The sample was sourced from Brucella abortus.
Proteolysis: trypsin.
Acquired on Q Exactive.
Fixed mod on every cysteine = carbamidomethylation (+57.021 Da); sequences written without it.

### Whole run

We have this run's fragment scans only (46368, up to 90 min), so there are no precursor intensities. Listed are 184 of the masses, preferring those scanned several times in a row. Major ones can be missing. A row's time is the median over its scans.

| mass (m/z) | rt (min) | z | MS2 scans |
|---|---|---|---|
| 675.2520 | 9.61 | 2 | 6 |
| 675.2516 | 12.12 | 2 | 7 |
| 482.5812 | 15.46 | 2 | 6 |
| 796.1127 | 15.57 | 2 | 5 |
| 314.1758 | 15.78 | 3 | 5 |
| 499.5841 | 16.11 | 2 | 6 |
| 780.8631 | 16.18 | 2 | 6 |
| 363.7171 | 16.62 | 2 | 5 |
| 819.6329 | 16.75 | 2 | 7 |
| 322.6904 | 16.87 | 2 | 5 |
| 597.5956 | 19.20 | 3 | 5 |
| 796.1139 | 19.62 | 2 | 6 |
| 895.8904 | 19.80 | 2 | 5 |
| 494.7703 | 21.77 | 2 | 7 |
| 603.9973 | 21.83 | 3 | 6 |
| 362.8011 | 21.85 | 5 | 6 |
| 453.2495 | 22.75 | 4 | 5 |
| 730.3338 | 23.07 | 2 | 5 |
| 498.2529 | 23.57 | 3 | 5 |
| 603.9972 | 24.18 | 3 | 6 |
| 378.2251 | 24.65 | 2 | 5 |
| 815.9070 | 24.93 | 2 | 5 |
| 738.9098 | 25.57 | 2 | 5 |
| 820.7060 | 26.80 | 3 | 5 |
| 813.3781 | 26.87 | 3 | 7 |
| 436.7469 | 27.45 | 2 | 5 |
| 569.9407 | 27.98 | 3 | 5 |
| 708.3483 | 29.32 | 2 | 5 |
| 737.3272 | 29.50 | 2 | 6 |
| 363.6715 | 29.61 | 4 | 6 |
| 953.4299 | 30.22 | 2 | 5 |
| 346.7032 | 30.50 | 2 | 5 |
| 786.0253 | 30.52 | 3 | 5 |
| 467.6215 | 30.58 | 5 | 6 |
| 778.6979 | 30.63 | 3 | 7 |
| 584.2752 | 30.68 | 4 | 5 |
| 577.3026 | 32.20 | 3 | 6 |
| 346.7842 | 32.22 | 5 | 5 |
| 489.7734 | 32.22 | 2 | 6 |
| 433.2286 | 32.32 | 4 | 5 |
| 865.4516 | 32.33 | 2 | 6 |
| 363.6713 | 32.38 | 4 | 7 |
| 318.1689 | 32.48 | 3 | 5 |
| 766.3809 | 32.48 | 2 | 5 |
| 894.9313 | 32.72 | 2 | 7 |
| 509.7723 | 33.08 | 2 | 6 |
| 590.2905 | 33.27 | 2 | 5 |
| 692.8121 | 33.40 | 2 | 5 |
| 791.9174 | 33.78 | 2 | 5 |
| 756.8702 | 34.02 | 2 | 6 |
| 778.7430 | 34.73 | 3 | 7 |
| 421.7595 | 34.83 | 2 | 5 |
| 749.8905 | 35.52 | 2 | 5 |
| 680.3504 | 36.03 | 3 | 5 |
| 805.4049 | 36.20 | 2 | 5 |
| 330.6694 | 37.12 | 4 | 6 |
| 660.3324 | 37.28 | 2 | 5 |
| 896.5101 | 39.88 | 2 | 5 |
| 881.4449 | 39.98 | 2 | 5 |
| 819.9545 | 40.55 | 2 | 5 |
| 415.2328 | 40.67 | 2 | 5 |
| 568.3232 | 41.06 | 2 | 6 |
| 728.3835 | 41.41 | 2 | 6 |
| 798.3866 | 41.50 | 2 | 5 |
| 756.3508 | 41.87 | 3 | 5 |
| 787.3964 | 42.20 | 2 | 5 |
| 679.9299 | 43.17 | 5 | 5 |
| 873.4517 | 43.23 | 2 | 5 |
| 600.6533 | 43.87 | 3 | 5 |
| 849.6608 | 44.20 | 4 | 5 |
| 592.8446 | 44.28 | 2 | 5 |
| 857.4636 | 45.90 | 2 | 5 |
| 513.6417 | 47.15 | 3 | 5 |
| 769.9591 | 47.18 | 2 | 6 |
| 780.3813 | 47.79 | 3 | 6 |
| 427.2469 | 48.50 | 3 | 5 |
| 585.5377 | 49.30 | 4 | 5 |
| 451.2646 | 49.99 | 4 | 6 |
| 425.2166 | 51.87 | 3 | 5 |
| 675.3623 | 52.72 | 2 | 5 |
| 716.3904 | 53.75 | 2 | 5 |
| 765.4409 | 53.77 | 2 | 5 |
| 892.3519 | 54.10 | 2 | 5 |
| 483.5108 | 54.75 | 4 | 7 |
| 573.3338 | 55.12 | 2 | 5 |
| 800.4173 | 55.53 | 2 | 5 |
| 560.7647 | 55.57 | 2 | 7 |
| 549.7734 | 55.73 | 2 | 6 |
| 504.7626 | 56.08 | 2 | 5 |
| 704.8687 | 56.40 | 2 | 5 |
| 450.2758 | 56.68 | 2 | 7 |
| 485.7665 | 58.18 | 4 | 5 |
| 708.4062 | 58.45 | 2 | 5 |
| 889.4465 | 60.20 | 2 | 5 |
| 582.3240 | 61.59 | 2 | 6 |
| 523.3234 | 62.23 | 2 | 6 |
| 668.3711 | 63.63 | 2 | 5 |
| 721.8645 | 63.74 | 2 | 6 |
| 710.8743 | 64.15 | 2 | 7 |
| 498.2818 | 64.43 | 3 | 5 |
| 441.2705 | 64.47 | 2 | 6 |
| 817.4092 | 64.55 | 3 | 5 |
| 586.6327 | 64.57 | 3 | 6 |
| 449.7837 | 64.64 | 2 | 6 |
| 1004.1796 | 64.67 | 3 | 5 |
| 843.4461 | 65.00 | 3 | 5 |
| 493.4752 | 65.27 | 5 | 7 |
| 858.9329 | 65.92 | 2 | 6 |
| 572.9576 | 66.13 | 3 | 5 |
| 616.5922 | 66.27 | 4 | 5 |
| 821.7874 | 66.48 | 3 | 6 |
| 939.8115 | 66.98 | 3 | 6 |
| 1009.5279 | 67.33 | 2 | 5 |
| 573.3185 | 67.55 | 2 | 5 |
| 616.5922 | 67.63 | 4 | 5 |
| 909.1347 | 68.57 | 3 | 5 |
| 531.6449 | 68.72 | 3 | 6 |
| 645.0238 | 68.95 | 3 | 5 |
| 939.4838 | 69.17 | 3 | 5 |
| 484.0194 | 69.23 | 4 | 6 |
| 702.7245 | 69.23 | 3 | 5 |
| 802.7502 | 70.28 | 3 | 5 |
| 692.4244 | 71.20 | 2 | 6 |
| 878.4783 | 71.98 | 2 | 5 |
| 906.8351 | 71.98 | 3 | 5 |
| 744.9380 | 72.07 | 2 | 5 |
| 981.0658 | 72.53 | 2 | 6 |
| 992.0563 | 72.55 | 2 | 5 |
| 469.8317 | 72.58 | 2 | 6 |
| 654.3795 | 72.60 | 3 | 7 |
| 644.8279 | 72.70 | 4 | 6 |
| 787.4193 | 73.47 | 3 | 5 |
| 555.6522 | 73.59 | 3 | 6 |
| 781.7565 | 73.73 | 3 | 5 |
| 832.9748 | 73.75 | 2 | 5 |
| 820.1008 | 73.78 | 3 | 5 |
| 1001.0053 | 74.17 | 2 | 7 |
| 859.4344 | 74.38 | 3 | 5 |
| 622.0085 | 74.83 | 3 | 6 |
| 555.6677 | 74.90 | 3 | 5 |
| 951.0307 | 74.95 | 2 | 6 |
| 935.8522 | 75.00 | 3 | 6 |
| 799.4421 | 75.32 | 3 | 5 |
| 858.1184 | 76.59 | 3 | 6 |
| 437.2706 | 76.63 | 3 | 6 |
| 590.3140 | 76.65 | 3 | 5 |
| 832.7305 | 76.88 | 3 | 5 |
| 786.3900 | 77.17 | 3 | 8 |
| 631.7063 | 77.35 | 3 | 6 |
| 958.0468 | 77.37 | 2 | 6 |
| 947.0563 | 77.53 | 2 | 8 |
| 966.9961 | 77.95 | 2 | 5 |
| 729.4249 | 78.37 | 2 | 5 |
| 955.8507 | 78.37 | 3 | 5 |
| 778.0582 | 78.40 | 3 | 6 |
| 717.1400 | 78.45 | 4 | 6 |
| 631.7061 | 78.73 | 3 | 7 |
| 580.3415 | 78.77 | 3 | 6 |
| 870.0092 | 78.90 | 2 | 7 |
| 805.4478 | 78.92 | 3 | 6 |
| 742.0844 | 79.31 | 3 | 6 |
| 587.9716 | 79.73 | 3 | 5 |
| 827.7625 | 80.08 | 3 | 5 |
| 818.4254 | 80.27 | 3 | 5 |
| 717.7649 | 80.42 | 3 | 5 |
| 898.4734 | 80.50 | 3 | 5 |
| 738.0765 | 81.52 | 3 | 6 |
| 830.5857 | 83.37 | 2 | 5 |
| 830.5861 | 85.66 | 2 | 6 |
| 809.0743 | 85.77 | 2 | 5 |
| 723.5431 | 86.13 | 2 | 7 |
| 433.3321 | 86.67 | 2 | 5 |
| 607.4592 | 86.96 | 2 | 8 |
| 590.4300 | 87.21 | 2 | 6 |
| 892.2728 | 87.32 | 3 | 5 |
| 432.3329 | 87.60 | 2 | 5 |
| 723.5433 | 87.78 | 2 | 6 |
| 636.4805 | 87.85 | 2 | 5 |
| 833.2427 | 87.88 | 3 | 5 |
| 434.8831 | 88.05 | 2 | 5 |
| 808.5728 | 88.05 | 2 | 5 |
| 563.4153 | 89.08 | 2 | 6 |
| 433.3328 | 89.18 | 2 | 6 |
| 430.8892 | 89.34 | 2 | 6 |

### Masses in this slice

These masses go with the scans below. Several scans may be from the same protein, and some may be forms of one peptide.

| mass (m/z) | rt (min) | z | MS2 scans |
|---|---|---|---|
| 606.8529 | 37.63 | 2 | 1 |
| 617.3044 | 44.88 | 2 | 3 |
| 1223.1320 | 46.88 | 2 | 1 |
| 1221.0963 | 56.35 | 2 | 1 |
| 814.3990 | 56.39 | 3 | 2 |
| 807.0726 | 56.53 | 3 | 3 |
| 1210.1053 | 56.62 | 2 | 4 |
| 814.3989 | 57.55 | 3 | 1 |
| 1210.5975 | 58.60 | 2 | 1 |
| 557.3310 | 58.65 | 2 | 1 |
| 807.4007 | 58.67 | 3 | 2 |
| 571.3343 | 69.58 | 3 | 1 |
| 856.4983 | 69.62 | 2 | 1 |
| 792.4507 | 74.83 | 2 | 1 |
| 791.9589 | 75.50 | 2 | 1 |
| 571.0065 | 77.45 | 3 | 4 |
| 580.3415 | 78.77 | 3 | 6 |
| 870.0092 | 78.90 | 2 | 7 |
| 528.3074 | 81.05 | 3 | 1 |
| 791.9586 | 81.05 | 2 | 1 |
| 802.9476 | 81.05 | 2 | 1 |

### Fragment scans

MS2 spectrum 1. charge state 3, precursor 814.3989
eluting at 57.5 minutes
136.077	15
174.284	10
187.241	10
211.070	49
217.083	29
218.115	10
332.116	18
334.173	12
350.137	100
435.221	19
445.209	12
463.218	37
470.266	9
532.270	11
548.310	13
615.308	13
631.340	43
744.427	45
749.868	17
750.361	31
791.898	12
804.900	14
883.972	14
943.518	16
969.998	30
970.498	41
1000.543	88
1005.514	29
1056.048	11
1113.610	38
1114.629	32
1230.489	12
Peaks accounted for:
532.27	y5
548.31	y11-18^2
631.34	y6
744.43	y7
943.52	y9
970.00	y20^2
970.50	y20^2 M+1
1000.54	y10
1005.51	y21^2
1056.05	y22^2
1113.61	y11
Interpretation: TNDTAGDGTTTATVLGQAIVQEGAK + a sodium ion in place of a proton (+21.982 Da) (site open)
How sure: low, 40%

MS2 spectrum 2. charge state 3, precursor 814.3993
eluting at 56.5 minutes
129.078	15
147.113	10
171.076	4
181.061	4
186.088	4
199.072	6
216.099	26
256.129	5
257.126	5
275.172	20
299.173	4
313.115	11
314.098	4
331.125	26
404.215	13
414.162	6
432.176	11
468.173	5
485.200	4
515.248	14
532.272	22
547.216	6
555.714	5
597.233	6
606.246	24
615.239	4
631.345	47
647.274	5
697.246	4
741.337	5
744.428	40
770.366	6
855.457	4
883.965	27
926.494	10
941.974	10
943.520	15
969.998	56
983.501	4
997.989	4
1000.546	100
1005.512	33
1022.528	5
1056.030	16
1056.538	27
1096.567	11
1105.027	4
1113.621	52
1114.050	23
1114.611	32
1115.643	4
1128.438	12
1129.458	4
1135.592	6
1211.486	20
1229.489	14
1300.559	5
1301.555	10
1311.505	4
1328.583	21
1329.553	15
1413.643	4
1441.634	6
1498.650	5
Peaks accounted for:
147.11	y1
186.09	internal GQ
199.07	b2-17
216.10	b2
257.13	internal GQA
275.17	y3
299.17	internal LGQ
313.12	b3-18
314.10	b3-17
331.13	b3
404.22	y4
414.16	b4-18
432.18	b4
485.20	b5-18
515.25	y5-17
532.27	y5
631.35	y6
697.25	b7
744.43	y7
926.49	y9-17
943.52	y9
970.00	y20^2
983.50	y10-17
1000.55	y10
1005.51	y21^2
1056.03	y22^2
1056.54	y22^2 M+1
1105.03	y23-17^2
1113.62	y11
1128.44	b12
1211.49	b13-18
1229.49	b13
1300.56	a14
1328.58	b14
1413.64	a15
1441.63	b15
1498.65	b16
Interpretation: TNDTAGDGTTTATVLGQAIVQEGAK and a sodium ion in place of a proton (+21.982 Da), position not fixed by the fragments
How sure: high, 90%

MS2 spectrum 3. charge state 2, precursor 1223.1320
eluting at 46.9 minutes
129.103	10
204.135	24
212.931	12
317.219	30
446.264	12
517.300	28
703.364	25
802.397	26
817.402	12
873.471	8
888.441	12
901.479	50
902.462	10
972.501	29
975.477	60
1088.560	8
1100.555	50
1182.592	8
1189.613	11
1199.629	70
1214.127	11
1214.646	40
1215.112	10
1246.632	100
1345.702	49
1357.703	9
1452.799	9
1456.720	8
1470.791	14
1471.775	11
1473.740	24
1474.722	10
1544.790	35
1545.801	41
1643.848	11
Peaks accounted for:
129.10	y1-18
204.14	y2
317.22	y3
446.26	y4
517.30	y5
703.36	y7
802.40	b7
817.40	y8
888.44	y9
972.50	b9
975.48	y10
1088.56	y11
1100.56	b10
1182.59	b11-17
1189.61	y12
1199.63	b11
1214.13	p-18^2
1246.63	y13
1345.70	y14
1357.70	b13
1456.72	y15-17
1470.79	b14
1473.74	y15
1544.79	y16
1545.80	y16 M+1
1643.85	y17
Interpretation: KINTSEEVAQVGTISANGEAEIGK
How sure: very high, 99%

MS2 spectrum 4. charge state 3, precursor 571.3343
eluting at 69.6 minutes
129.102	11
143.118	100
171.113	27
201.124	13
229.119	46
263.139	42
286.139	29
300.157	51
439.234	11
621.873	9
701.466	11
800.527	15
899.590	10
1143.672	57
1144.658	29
Peaks accounted for:
129.10	y1-18
143.12	a2
171.11	b2
201.12	internal ID-28
229.12	internal ID
286.14	b3
300.16	internal DLA
621.87	y11^2
701.47	y6
800.53	y7
899.59	y8
1143.67	y10
Interpretation: GIDLAVN[Deamidated]EVVAELLKK
How sure: high, 90%

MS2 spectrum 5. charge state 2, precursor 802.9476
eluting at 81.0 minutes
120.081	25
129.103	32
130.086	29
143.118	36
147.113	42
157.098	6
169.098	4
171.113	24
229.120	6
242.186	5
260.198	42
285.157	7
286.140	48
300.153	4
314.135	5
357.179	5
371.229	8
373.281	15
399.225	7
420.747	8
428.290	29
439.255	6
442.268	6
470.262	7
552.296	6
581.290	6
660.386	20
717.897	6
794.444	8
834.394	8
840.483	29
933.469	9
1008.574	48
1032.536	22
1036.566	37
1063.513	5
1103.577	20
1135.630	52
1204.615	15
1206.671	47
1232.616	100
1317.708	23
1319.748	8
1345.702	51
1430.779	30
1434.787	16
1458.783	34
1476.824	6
Against scan 4, this peptide measures about 107.10 Da lighter. The peaks in common include scan 4's b2 and b3. Moved by the same mass: scan 4's y10 to 1036.57 (y9 here).
Peaks accounted for:
129.10	y1-18
130.09	y1-17
143.12	a2
147.11	y1
171.11	b2
229.12	internal ID
242.19	y2-18
260.20	y2
285.16	internal AVN
286.14	b3
300.15	internal DLA
371.23	a4
373.28	y3
399.23	b4
442.27	a5
470.26	b5
660.39	y12^2
717.90	y13^2
834.39	b8
933.47	b9
1032.54	b10
1036.57	y9
1103.58	b11
1135.63	y10
1204.62	a12
1206.67	y11
1232.62	b12
1317.71	a13
1319.75	y12
1345.70	b13
1434.79	y13
1458.78	b14
Interpretation: GIDLAVNEVVAELLK with a sodium ion in place of a proton (+21.982 Da); the site is not settled
How sure: high, 90%

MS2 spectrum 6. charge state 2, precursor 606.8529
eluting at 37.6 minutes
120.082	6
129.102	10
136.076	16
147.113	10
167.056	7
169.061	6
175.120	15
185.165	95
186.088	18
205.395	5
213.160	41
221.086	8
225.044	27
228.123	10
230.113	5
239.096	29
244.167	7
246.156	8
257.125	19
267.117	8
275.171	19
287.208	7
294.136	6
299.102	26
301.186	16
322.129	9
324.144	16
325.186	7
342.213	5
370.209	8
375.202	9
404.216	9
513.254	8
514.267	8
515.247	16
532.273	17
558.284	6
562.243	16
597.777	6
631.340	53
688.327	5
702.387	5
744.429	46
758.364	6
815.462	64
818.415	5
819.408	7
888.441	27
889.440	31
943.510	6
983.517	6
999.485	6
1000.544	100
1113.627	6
Compared with scan 2, this peptide measures about 1228.48 Da lighter. Shared peaks include that scan's y1, y3, y4, y5, y6, y7, y10 and y11.
Peaks accounted for:
129.10	y1-18
147.11	y1
185.17	a2
186.09	internal GQ
213.16	b2
257.13	internal GQA
275.17	y3
370.21	internal LGQA
404.22	y4
514.27	y5-18
515.25	y5-17
532.27	y5
631.34	y6
744.43	y7
815.46	y8
983.52	y10-17
1000.54	y10
1113.63	y11
Interpretation: VLGQAIVQEGAK
How sure: very high, 99%

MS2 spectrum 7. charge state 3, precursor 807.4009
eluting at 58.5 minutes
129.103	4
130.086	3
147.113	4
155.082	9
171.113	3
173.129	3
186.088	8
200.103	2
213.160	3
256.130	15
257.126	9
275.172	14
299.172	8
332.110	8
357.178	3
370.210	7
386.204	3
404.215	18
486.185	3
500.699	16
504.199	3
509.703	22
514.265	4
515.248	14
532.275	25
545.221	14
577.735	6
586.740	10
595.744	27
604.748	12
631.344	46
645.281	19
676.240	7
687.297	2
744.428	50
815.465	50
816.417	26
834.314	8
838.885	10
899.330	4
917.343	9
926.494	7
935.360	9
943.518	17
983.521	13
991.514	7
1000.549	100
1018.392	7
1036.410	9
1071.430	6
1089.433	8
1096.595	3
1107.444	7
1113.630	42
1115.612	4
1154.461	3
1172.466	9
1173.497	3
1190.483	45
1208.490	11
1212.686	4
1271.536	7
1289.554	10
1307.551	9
Compared with scan 2, this peptide measures about 21.00 Da lighter. The peaks in common include scan 2's y3, y4, y5, y6, y7, y9, y10 and y11. Shifted by that mass: scan 2's b7 to 676.24, b12 to 1107.44, b13 to 1208.49.
Peaks accounted for:
129.10	y1-18
130.09	y1-17
147.11	y1
171.11	internal LG
186.09	internal GQ
200.10	internal QA
213.16	internal VL
257.13	internal GQA
275.17	y3
299.17	internal LGQ
332.11	b3
357.18	internal VQE
370.21	internal LGQA
386.20	y4-18
404.22	y4
486.19	b5-18
504.20	b5
514.27	y5-18
515.25	y5-17
532.28	y5
631.34	y6
676.24	b7
744.43	y7
815.47	y8
834.31	b9
917.34	b10-18
926.49	y9-17
935.36	b10
943.52	y9
983.52	y10-17
1000.55	y10
1018.39	b11-18
1036.41	b11
1089.43	b12-18
1096.60	y11-17
1107.44	b12
1113.63	y11
1190.48	b13-18
1208.49	b13
1212.69	y12
1289.55	b14-18
1307.55	b14
Interpretation: TN[Deamidated]DTAGDGTTTATVLGQAIVQEGAK
How sure: high, 95%

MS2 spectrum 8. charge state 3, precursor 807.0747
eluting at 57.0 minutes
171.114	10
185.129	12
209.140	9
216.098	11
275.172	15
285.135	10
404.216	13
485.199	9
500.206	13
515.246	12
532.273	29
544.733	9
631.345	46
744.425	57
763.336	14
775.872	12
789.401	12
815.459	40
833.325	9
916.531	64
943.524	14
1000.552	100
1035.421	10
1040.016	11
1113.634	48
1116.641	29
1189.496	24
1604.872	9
Against scan 7, this peptide measures about 0.98 Da lighter. Recurring here: scan 7's y4, y5, y6, y7, y8, y9, y10 and y11. Moved by the same mass: scan 7's b9 to 833.33, b11 to 1035.42.
Peaks accounted for:
171.11	internal LG
185.13	internal AI
216.10	b2
275.17	y3
404.22	y4
485.20	b5-18
515.25	y5-17
532.27	y5
631.35	y6
744.43	y7
815.46	y8
833.33	b9
943.52	y9
1000.55	y10
1035.42	b11
1113.63	y11
1189.50	b13-18
Interpretation: TNDTAGDGTTTATVLGQAIVQEGAK
How sure: very high, 99%

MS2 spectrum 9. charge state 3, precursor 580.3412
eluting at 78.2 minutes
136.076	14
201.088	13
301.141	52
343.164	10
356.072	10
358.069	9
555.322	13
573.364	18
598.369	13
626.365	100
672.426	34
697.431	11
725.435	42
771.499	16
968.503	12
Peaks accounted for:
201.09	internal AE
343.16	internal VNE
555.32	b5
573.36	y5
598.37	a6
626.37	b6
672.43	y6
725.44	b7
771.50	y7
968.50	b9
Interpretation: RGIDLAVNEVVAELLK
How sure: high, 90%

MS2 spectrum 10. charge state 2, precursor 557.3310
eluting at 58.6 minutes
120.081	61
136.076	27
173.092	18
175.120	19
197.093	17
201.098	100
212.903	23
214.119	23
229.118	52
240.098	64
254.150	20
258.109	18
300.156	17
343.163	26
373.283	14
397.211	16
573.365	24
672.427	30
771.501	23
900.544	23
Relative to scan 9, the neutral mass is about 625.35 Da lighter. Shared peaks include that scan's y5, y6 and y7.
Peaks accounted for:
197.09	b2-17
214.12	b2
300.16	internal VAE
343.16	b3
373.28	y3
573.37	y5
672.43	y6
771.50	y7
900.54	y8
Interpretation: VNEVVAELLK
How sure: very high, 99%

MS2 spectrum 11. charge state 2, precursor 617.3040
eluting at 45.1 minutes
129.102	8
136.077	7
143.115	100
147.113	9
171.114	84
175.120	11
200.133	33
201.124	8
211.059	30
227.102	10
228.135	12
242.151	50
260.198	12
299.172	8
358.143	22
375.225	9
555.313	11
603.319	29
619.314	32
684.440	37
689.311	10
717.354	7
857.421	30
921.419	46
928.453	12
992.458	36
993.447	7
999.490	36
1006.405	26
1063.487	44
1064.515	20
Peaks accounted for:
129.10	y1-18
147.11	y1
171.11	b2
242.15	b3
260.20	y2
299.17	internal VAAG
375.23	y3
603.32	y5
857.42	y8-64
921.42	y8
928.45	y9-64
992.46	y9
999.49	y10-64
1063.49	y10
Interpretation: AVAAGM[Oxidation]NPMDLK
How sure: high, 85%
Lower-ranked matches: AVAAGMNPM[Oxidation]DLK [very low, 15%]
Positional isomers that this scan does not fully resolve.

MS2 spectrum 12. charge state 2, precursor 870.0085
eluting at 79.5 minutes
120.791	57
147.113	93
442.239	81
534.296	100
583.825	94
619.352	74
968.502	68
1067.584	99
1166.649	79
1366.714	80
Compared with scan 5, the neutral mass is about 134.12 Da heavier. The peaks in common include scan 5's y1. Shifted by that mass: that scan's b8 to 968.50 (b9 here), b9 to 1067.58 (b10 here), b10 to 1166.65 (b11 here), b12 to 1366.71 (b13 here).
Peaks accounted for:
147.11	y1
442.24	b4
534.30	b10^2
583.83	b11^2
619.35	b12^2
968.50	b9
1067.58	b10
1166.65	b11
1366.71	b13
Interpretation: RGIDLAVNEVVAELLK
How sure: high, 90%

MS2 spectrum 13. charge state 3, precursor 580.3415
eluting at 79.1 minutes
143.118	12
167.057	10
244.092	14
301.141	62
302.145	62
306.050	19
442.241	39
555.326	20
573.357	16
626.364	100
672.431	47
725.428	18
Same precursor as scan 9. The peaks in common include that scan's b5, b6, b7, y5 and y6.
Peaks accounted for:
244.09	internal NE
442.24	b4
555.33	b5
573.36	y5
626.36	b6
672.43	y6
725.43	b7
Interpretation: RGIDLAVNEVVAELLK
How sure: high, 90%

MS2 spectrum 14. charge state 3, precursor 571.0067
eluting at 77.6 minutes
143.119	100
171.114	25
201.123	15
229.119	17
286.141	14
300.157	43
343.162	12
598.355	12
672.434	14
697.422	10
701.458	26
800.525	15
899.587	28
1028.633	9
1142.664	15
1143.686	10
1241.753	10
Against scan 4, the neutral mass is about 0.98 Da lighter. Shared peaks include that scan's b2, b3, y6, y7 and y8. Moved by the same mass: scan 4's y10 to 1142.66.
Peaks accounted for:
143.12	a2
171.11	b2
201.12	internal ID-28
229.12	internal ID
286.14	b3
300.16	internal DLA
343.16	internal VNE
701.46	y6
800.53	y7
899.59	y8
1028.63	y9
1142.66	y10
1241.75	y11
Interpretation: GIDLAVNEVVAELLKK
How sure: very high, 99%

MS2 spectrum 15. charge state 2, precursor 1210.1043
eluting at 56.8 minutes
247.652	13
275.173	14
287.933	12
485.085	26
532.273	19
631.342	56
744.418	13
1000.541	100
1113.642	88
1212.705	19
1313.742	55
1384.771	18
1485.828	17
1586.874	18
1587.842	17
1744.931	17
Same neutral mass as scan 8, in a different charge state and at about the same time. Shared peaks include that scan's y3, y5, y6, y7, y10 and y11.
Peaks accounted for:
275.17	y3
532.27	y5
631.34	y6
744.42	y7
1000.54	y10
1113.64	y11
1212.71	y12
1313.74	y13
1384.77	y14
1485.83	y15
1586.87	y16
1744.93	y18
Interpretation: TNDTAGDGTTTATVLGQAIVQEGAK
How sure: very high, 99%

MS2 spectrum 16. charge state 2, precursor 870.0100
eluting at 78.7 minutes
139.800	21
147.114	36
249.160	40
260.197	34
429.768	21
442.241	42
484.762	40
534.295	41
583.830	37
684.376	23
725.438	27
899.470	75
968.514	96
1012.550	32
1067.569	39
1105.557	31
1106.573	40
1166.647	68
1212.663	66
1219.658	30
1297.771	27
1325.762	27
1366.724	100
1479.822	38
The same precursor as scan 12. Shared peaks include that scan's b4, b9, b10, b10^2, b11, b11^2, b13 and y1.
Peaks accounted for:
147.11	y1
260.20	y2
442.24	b4
484.76	b9^2
534.30	b10^2
583.83	b11^2
725.44	b7
968.51	b9
1067.57	b10
1166.65	b11
1297.77	y12
1366.72	b13
1479.82	b14
Interpretation: RGIDLAVNEVVAELLK
How sure: very high, 99%

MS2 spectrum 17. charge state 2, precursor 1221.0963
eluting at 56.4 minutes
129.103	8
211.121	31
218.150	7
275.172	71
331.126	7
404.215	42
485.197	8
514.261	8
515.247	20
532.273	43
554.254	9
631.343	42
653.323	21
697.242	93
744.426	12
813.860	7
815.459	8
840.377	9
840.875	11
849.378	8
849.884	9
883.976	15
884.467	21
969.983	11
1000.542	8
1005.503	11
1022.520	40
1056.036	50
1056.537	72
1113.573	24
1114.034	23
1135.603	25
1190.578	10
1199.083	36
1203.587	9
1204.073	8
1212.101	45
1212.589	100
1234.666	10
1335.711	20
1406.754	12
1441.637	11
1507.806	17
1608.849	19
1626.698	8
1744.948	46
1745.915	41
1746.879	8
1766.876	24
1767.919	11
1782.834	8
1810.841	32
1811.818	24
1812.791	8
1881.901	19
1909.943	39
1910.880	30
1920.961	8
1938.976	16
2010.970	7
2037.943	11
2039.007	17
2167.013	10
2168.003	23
Same neutral mass and time as scan 2, whose y4, y5, y6, y7, y10, y20^2, y21^2 and y22^2 are here too. So it is probably the same peptide, though this scan can't settle it alone.
Peaks accounted for: no ion series assigned
Interpretation: unidentified

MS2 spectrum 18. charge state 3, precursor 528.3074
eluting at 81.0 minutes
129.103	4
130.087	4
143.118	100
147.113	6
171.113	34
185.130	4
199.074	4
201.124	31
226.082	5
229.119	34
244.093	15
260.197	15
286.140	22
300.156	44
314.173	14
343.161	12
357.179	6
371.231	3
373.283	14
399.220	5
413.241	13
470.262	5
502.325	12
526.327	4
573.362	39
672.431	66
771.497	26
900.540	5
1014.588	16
Against scan 5, the neutral mass is about 21.98 Da lighter. Recurring here: scan 5's b2, b3, b4, b5, y1, y2 and y3. Moved by the same mass: that scan's y9 to 1014.59.
Peaks accounted for:
129.10	y1-18
130.09	y1-17
143.12	a2
147.11	y1
171.11	b2
185.13	internal LA
201.12	internal ID-28
226.08	internal NE-18
229.12	internal ID
244.09	internal NE
260.20	y2
286.14	b3
300.16	internal DLA
314.17	internal AEL
343.16	internal VNE
371.23	a4
373.28	y3
399.22	b4
413.24	internal IDLA
470.26	b5
502.33	y4
573.36	y5
672.43	y6
771.50	y7
900.54	y8
1014.59	y9
Interpretation: GIDLAVNEVVAELLK
How sure: very high, 99%

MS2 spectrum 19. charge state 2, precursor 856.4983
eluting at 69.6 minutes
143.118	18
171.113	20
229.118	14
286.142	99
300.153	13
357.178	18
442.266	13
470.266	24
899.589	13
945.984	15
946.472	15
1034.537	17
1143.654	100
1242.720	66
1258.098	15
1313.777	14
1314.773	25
Same neutral mass as scan 4, in a different charge state and at about the same time. Recurring here: scan 4's b2, b3, y8 and y10.
Peaks accounted for:
143.12	a2
171.11	b2
229.12	internal ID
286.14	b3
300.15	internal DLA
442.27	a5
470.27	b5
899.59	y8
1143.65	y10
1242.72	y11
1313.78	y12
Interpretation: GIDLAVN[Deamidated]EVVAELLKK
How sure: high, 85%

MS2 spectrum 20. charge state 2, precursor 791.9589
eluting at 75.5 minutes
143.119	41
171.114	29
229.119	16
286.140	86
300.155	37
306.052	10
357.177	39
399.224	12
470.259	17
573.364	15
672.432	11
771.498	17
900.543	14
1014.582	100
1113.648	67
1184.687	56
The same neutral mass as scan 18, at another charge, but 6 min earlier. Shared peaks include scan 18's b3, b4, b5, y5, y6, y7, y8 and y9.
Peaks accounted for:
143.12	a2
171.11	b2
229.12	internal ID
286.14	b3
300.16	internal DLA
399.22	b4
470.26	b5
573.36	y5
672.43	y6
771.50	y7
900.54	y8
1014.58	y9
1113.65	y10
1184.69	y11
Interpretation: GIDLAVNEVVAELLK
How sure: very high, 99%

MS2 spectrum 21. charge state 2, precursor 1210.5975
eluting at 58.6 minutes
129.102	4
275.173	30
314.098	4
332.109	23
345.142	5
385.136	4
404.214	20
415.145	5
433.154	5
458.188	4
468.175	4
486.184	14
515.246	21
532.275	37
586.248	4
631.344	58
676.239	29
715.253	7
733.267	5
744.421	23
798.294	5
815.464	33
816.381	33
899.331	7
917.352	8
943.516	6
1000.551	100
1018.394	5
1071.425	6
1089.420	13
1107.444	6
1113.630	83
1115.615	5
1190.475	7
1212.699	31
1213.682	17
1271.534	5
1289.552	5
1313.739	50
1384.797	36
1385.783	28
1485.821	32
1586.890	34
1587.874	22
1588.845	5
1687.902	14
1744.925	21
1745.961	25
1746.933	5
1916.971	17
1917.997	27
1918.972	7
Same neutral mass as scan 7, in a different charge state and at about the same time. Recurring here: scan 7's y5, y6, y7, y8, y9, y10, y11 and y12.
Peaks accounted for:
129.10	y1-18
275.17	y3
314.10	b3-18
332.11	b3
345.14	internal DTAG
404.21	y4
415.15	b4-18
433.15	b4
486.18	b5-18
515.25	y5-17
532.28	y5
631.34	y6
676.24	b7
715.25	b8-18
733.27	b8
744.42	y7
815.46	y8
917.35	b10-18
943.52	y9
1000.55	y10
1018.39	b11-18
1089.42	b12-18
1107.44	b12
1113.63	y11
1190.48	b13-18
1212.70	y12
1289.55	b14-18
1313.74	y13
1384.80	y14
1485.82	y15
1586.89	y16
1687.90	y17
1744.93	y18
1916.97	y20
Interpretation: TN[Deamidated]DTAGDGTTTATVLGQAIVQEGAK
How sure: high, 95%

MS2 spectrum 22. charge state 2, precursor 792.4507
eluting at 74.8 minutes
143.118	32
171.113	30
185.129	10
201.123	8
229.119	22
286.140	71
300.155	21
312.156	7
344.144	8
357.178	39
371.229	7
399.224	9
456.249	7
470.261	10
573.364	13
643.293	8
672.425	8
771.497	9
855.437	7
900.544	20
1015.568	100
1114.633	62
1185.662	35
Against scan 20, the neutral mass is about 0.98 Da heavier. Recurring here: scan 20's b2, b3, b4, b5, y5, y6, y7 and y8. Shifted by that mass: that scan's y9 to 1015.57, y10 to 1114.63, y11 to 1185.66.
Peaks accounted for:
143.12	a2
171.11	b2
185.13	internal LA
201.12	internal ID-28
229.12	internal ID
286.14	b3
300.16	internal DLA
344.14	internal VN[Deamidated]E
371.23	a4
399.22	b4
470.26	b5
573.36	y5
672.43	y6
771.50	y7
900.54	y8
1015.57	y9
1114.63	y10
1185.66	y11
Interpretation: GIDLAVN[Deamidated]EVVAELLK
How sure: very high, 99%

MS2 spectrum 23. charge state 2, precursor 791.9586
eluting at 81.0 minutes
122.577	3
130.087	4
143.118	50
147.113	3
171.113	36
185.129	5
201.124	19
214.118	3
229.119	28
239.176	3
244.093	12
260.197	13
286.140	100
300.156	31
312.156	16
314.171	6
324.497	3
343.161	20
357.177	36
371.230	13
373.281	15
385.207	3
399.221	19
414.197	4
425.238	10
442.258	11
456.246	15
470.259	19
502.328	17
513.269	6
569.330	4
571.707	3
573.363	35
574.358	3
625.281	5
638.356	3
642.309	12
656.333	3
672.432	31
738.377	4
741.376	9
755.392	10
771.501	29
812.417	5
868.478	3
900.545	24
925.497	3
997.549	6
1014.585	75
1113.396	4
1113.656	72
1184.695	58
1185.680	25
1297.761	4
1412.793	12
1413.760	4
The same precursor as scan 20, but 6 min later. The peaks in common include that scan's b5, y5, y6, y7, y8, y9, y10 and y11.
Peaks accounted for:
130.09	y1-17
143.12	a2
147.11	y1
171.11	b2
185.13	internal LA
201.12	internal ID-28
214.12	internal VN
229.12	internal ID
244.09	internal NE
260.20	y2
286.14	b3
300.16	internal DLA
314.17	internal AEL
343.16	internal VNE
371.23	a4
373.28	y3
399.22	b4
414.20	internal AVNE
442.26	y8-17^2
470.26	b5
502.33	y4
569.33	b6
573.36	y5
672.43	y6
771.50	y7
812.42	b8
900.55	y8
997.55	y9-17
1014.59	y9
1113.66	y10
1184.70	y11
1297.76	y12
1412.79	y13
Interpretation: GIDLAVNEVVAELLK
How sure: very high, 99%

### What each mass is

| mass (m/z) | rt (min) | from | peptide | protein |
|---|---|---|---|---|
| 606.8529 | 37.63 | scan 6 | VLGQAIVQEGAK | groEL |
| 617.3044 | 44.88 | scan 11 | AVAAGM[Oxidation]NPMDLK (site uncertain) | groEL |
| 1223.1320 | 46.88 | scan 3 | KINTSEEVAQVGTISANGEAEIGK | groEL |
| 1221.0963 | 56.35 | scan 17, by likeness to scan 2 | TNDTAGDGTTTATVLGQAIVQEGAK with a sodium ion in place of a proton (+21.982 Da) (unlocalised) | groEL |
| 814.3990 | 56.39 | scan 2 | TNDTAGDGTTTATVLGQAIVQEGAK plus a sodium ion in place of a proton (+21.982 Da), site not determined | groEL |
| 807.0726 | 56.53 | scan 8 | TNDTAGDGTTTATVLGQAIVQEGAK | groEL |
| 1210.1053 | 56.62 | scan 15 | TNDTAGDGTTTATVLGQAIVQEGAK | groEL |
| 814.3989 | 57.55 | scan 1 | TNDTAGDGTTTATVLGQAIVQEGAK + a sodium ion in place of a proton (+21.982 Da) (site open) (only a guess) | groEL, if the peptide is right |
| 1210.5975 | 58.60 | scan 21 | TN[Deamidated]DTAGDGTTTATVLGQAIVQEGAK | groEL |
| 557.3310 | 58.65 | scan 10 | VNEVVAELLK | groEL |
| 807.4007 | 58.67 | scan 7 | TN[Deamidated]DTAGDGTTTATVLGQAIVQEGAK | groEL |
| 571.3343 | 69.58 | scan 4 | GIDLAVN[Deamidated]EVVAELLKK | groEL |
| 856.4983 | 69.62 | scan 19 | GIDLAVN[Deamidated]EVVAELLKK | groEL |
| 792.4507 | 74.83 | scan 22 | GIDLAVN[Deamidated]EVVAELLK | groEL |
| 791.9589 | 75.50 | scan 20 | GIDLAVNEVVAELLK | groEL |
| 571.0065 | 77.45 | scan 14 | GIDLAVNEVVAELLKK | groEL |
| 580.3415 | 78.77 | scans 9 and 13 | RGIDLAVNEVVAELLK | groEL |
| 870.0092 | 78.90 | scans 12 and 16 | RGIDLAVNEVVAELLK | groEL |
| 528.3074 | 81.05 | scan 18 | GIDLAVNEVVAELLK | groEL |
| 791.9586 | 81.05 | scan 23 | GIDLAVNEVVAELLK | groEL |
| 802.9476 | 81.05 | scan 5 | GIDLAVNEVVAELLK plus a sodium ion in place of a proton (+21.982 Da), site not determined | groEL |

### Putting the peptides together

- Scans 2, 3, 4, 5, 6, 7, 8, 9, 10, 11, 12, 13, 14, 15, 16, 18, 19, 20, 21, 22 and 23: 8 peptides of Chaperonin GroEL (groEL, P0CB35). These scans cover residues 81-134 and 137-160 of its 546 residues. Scan 1 may belong here too.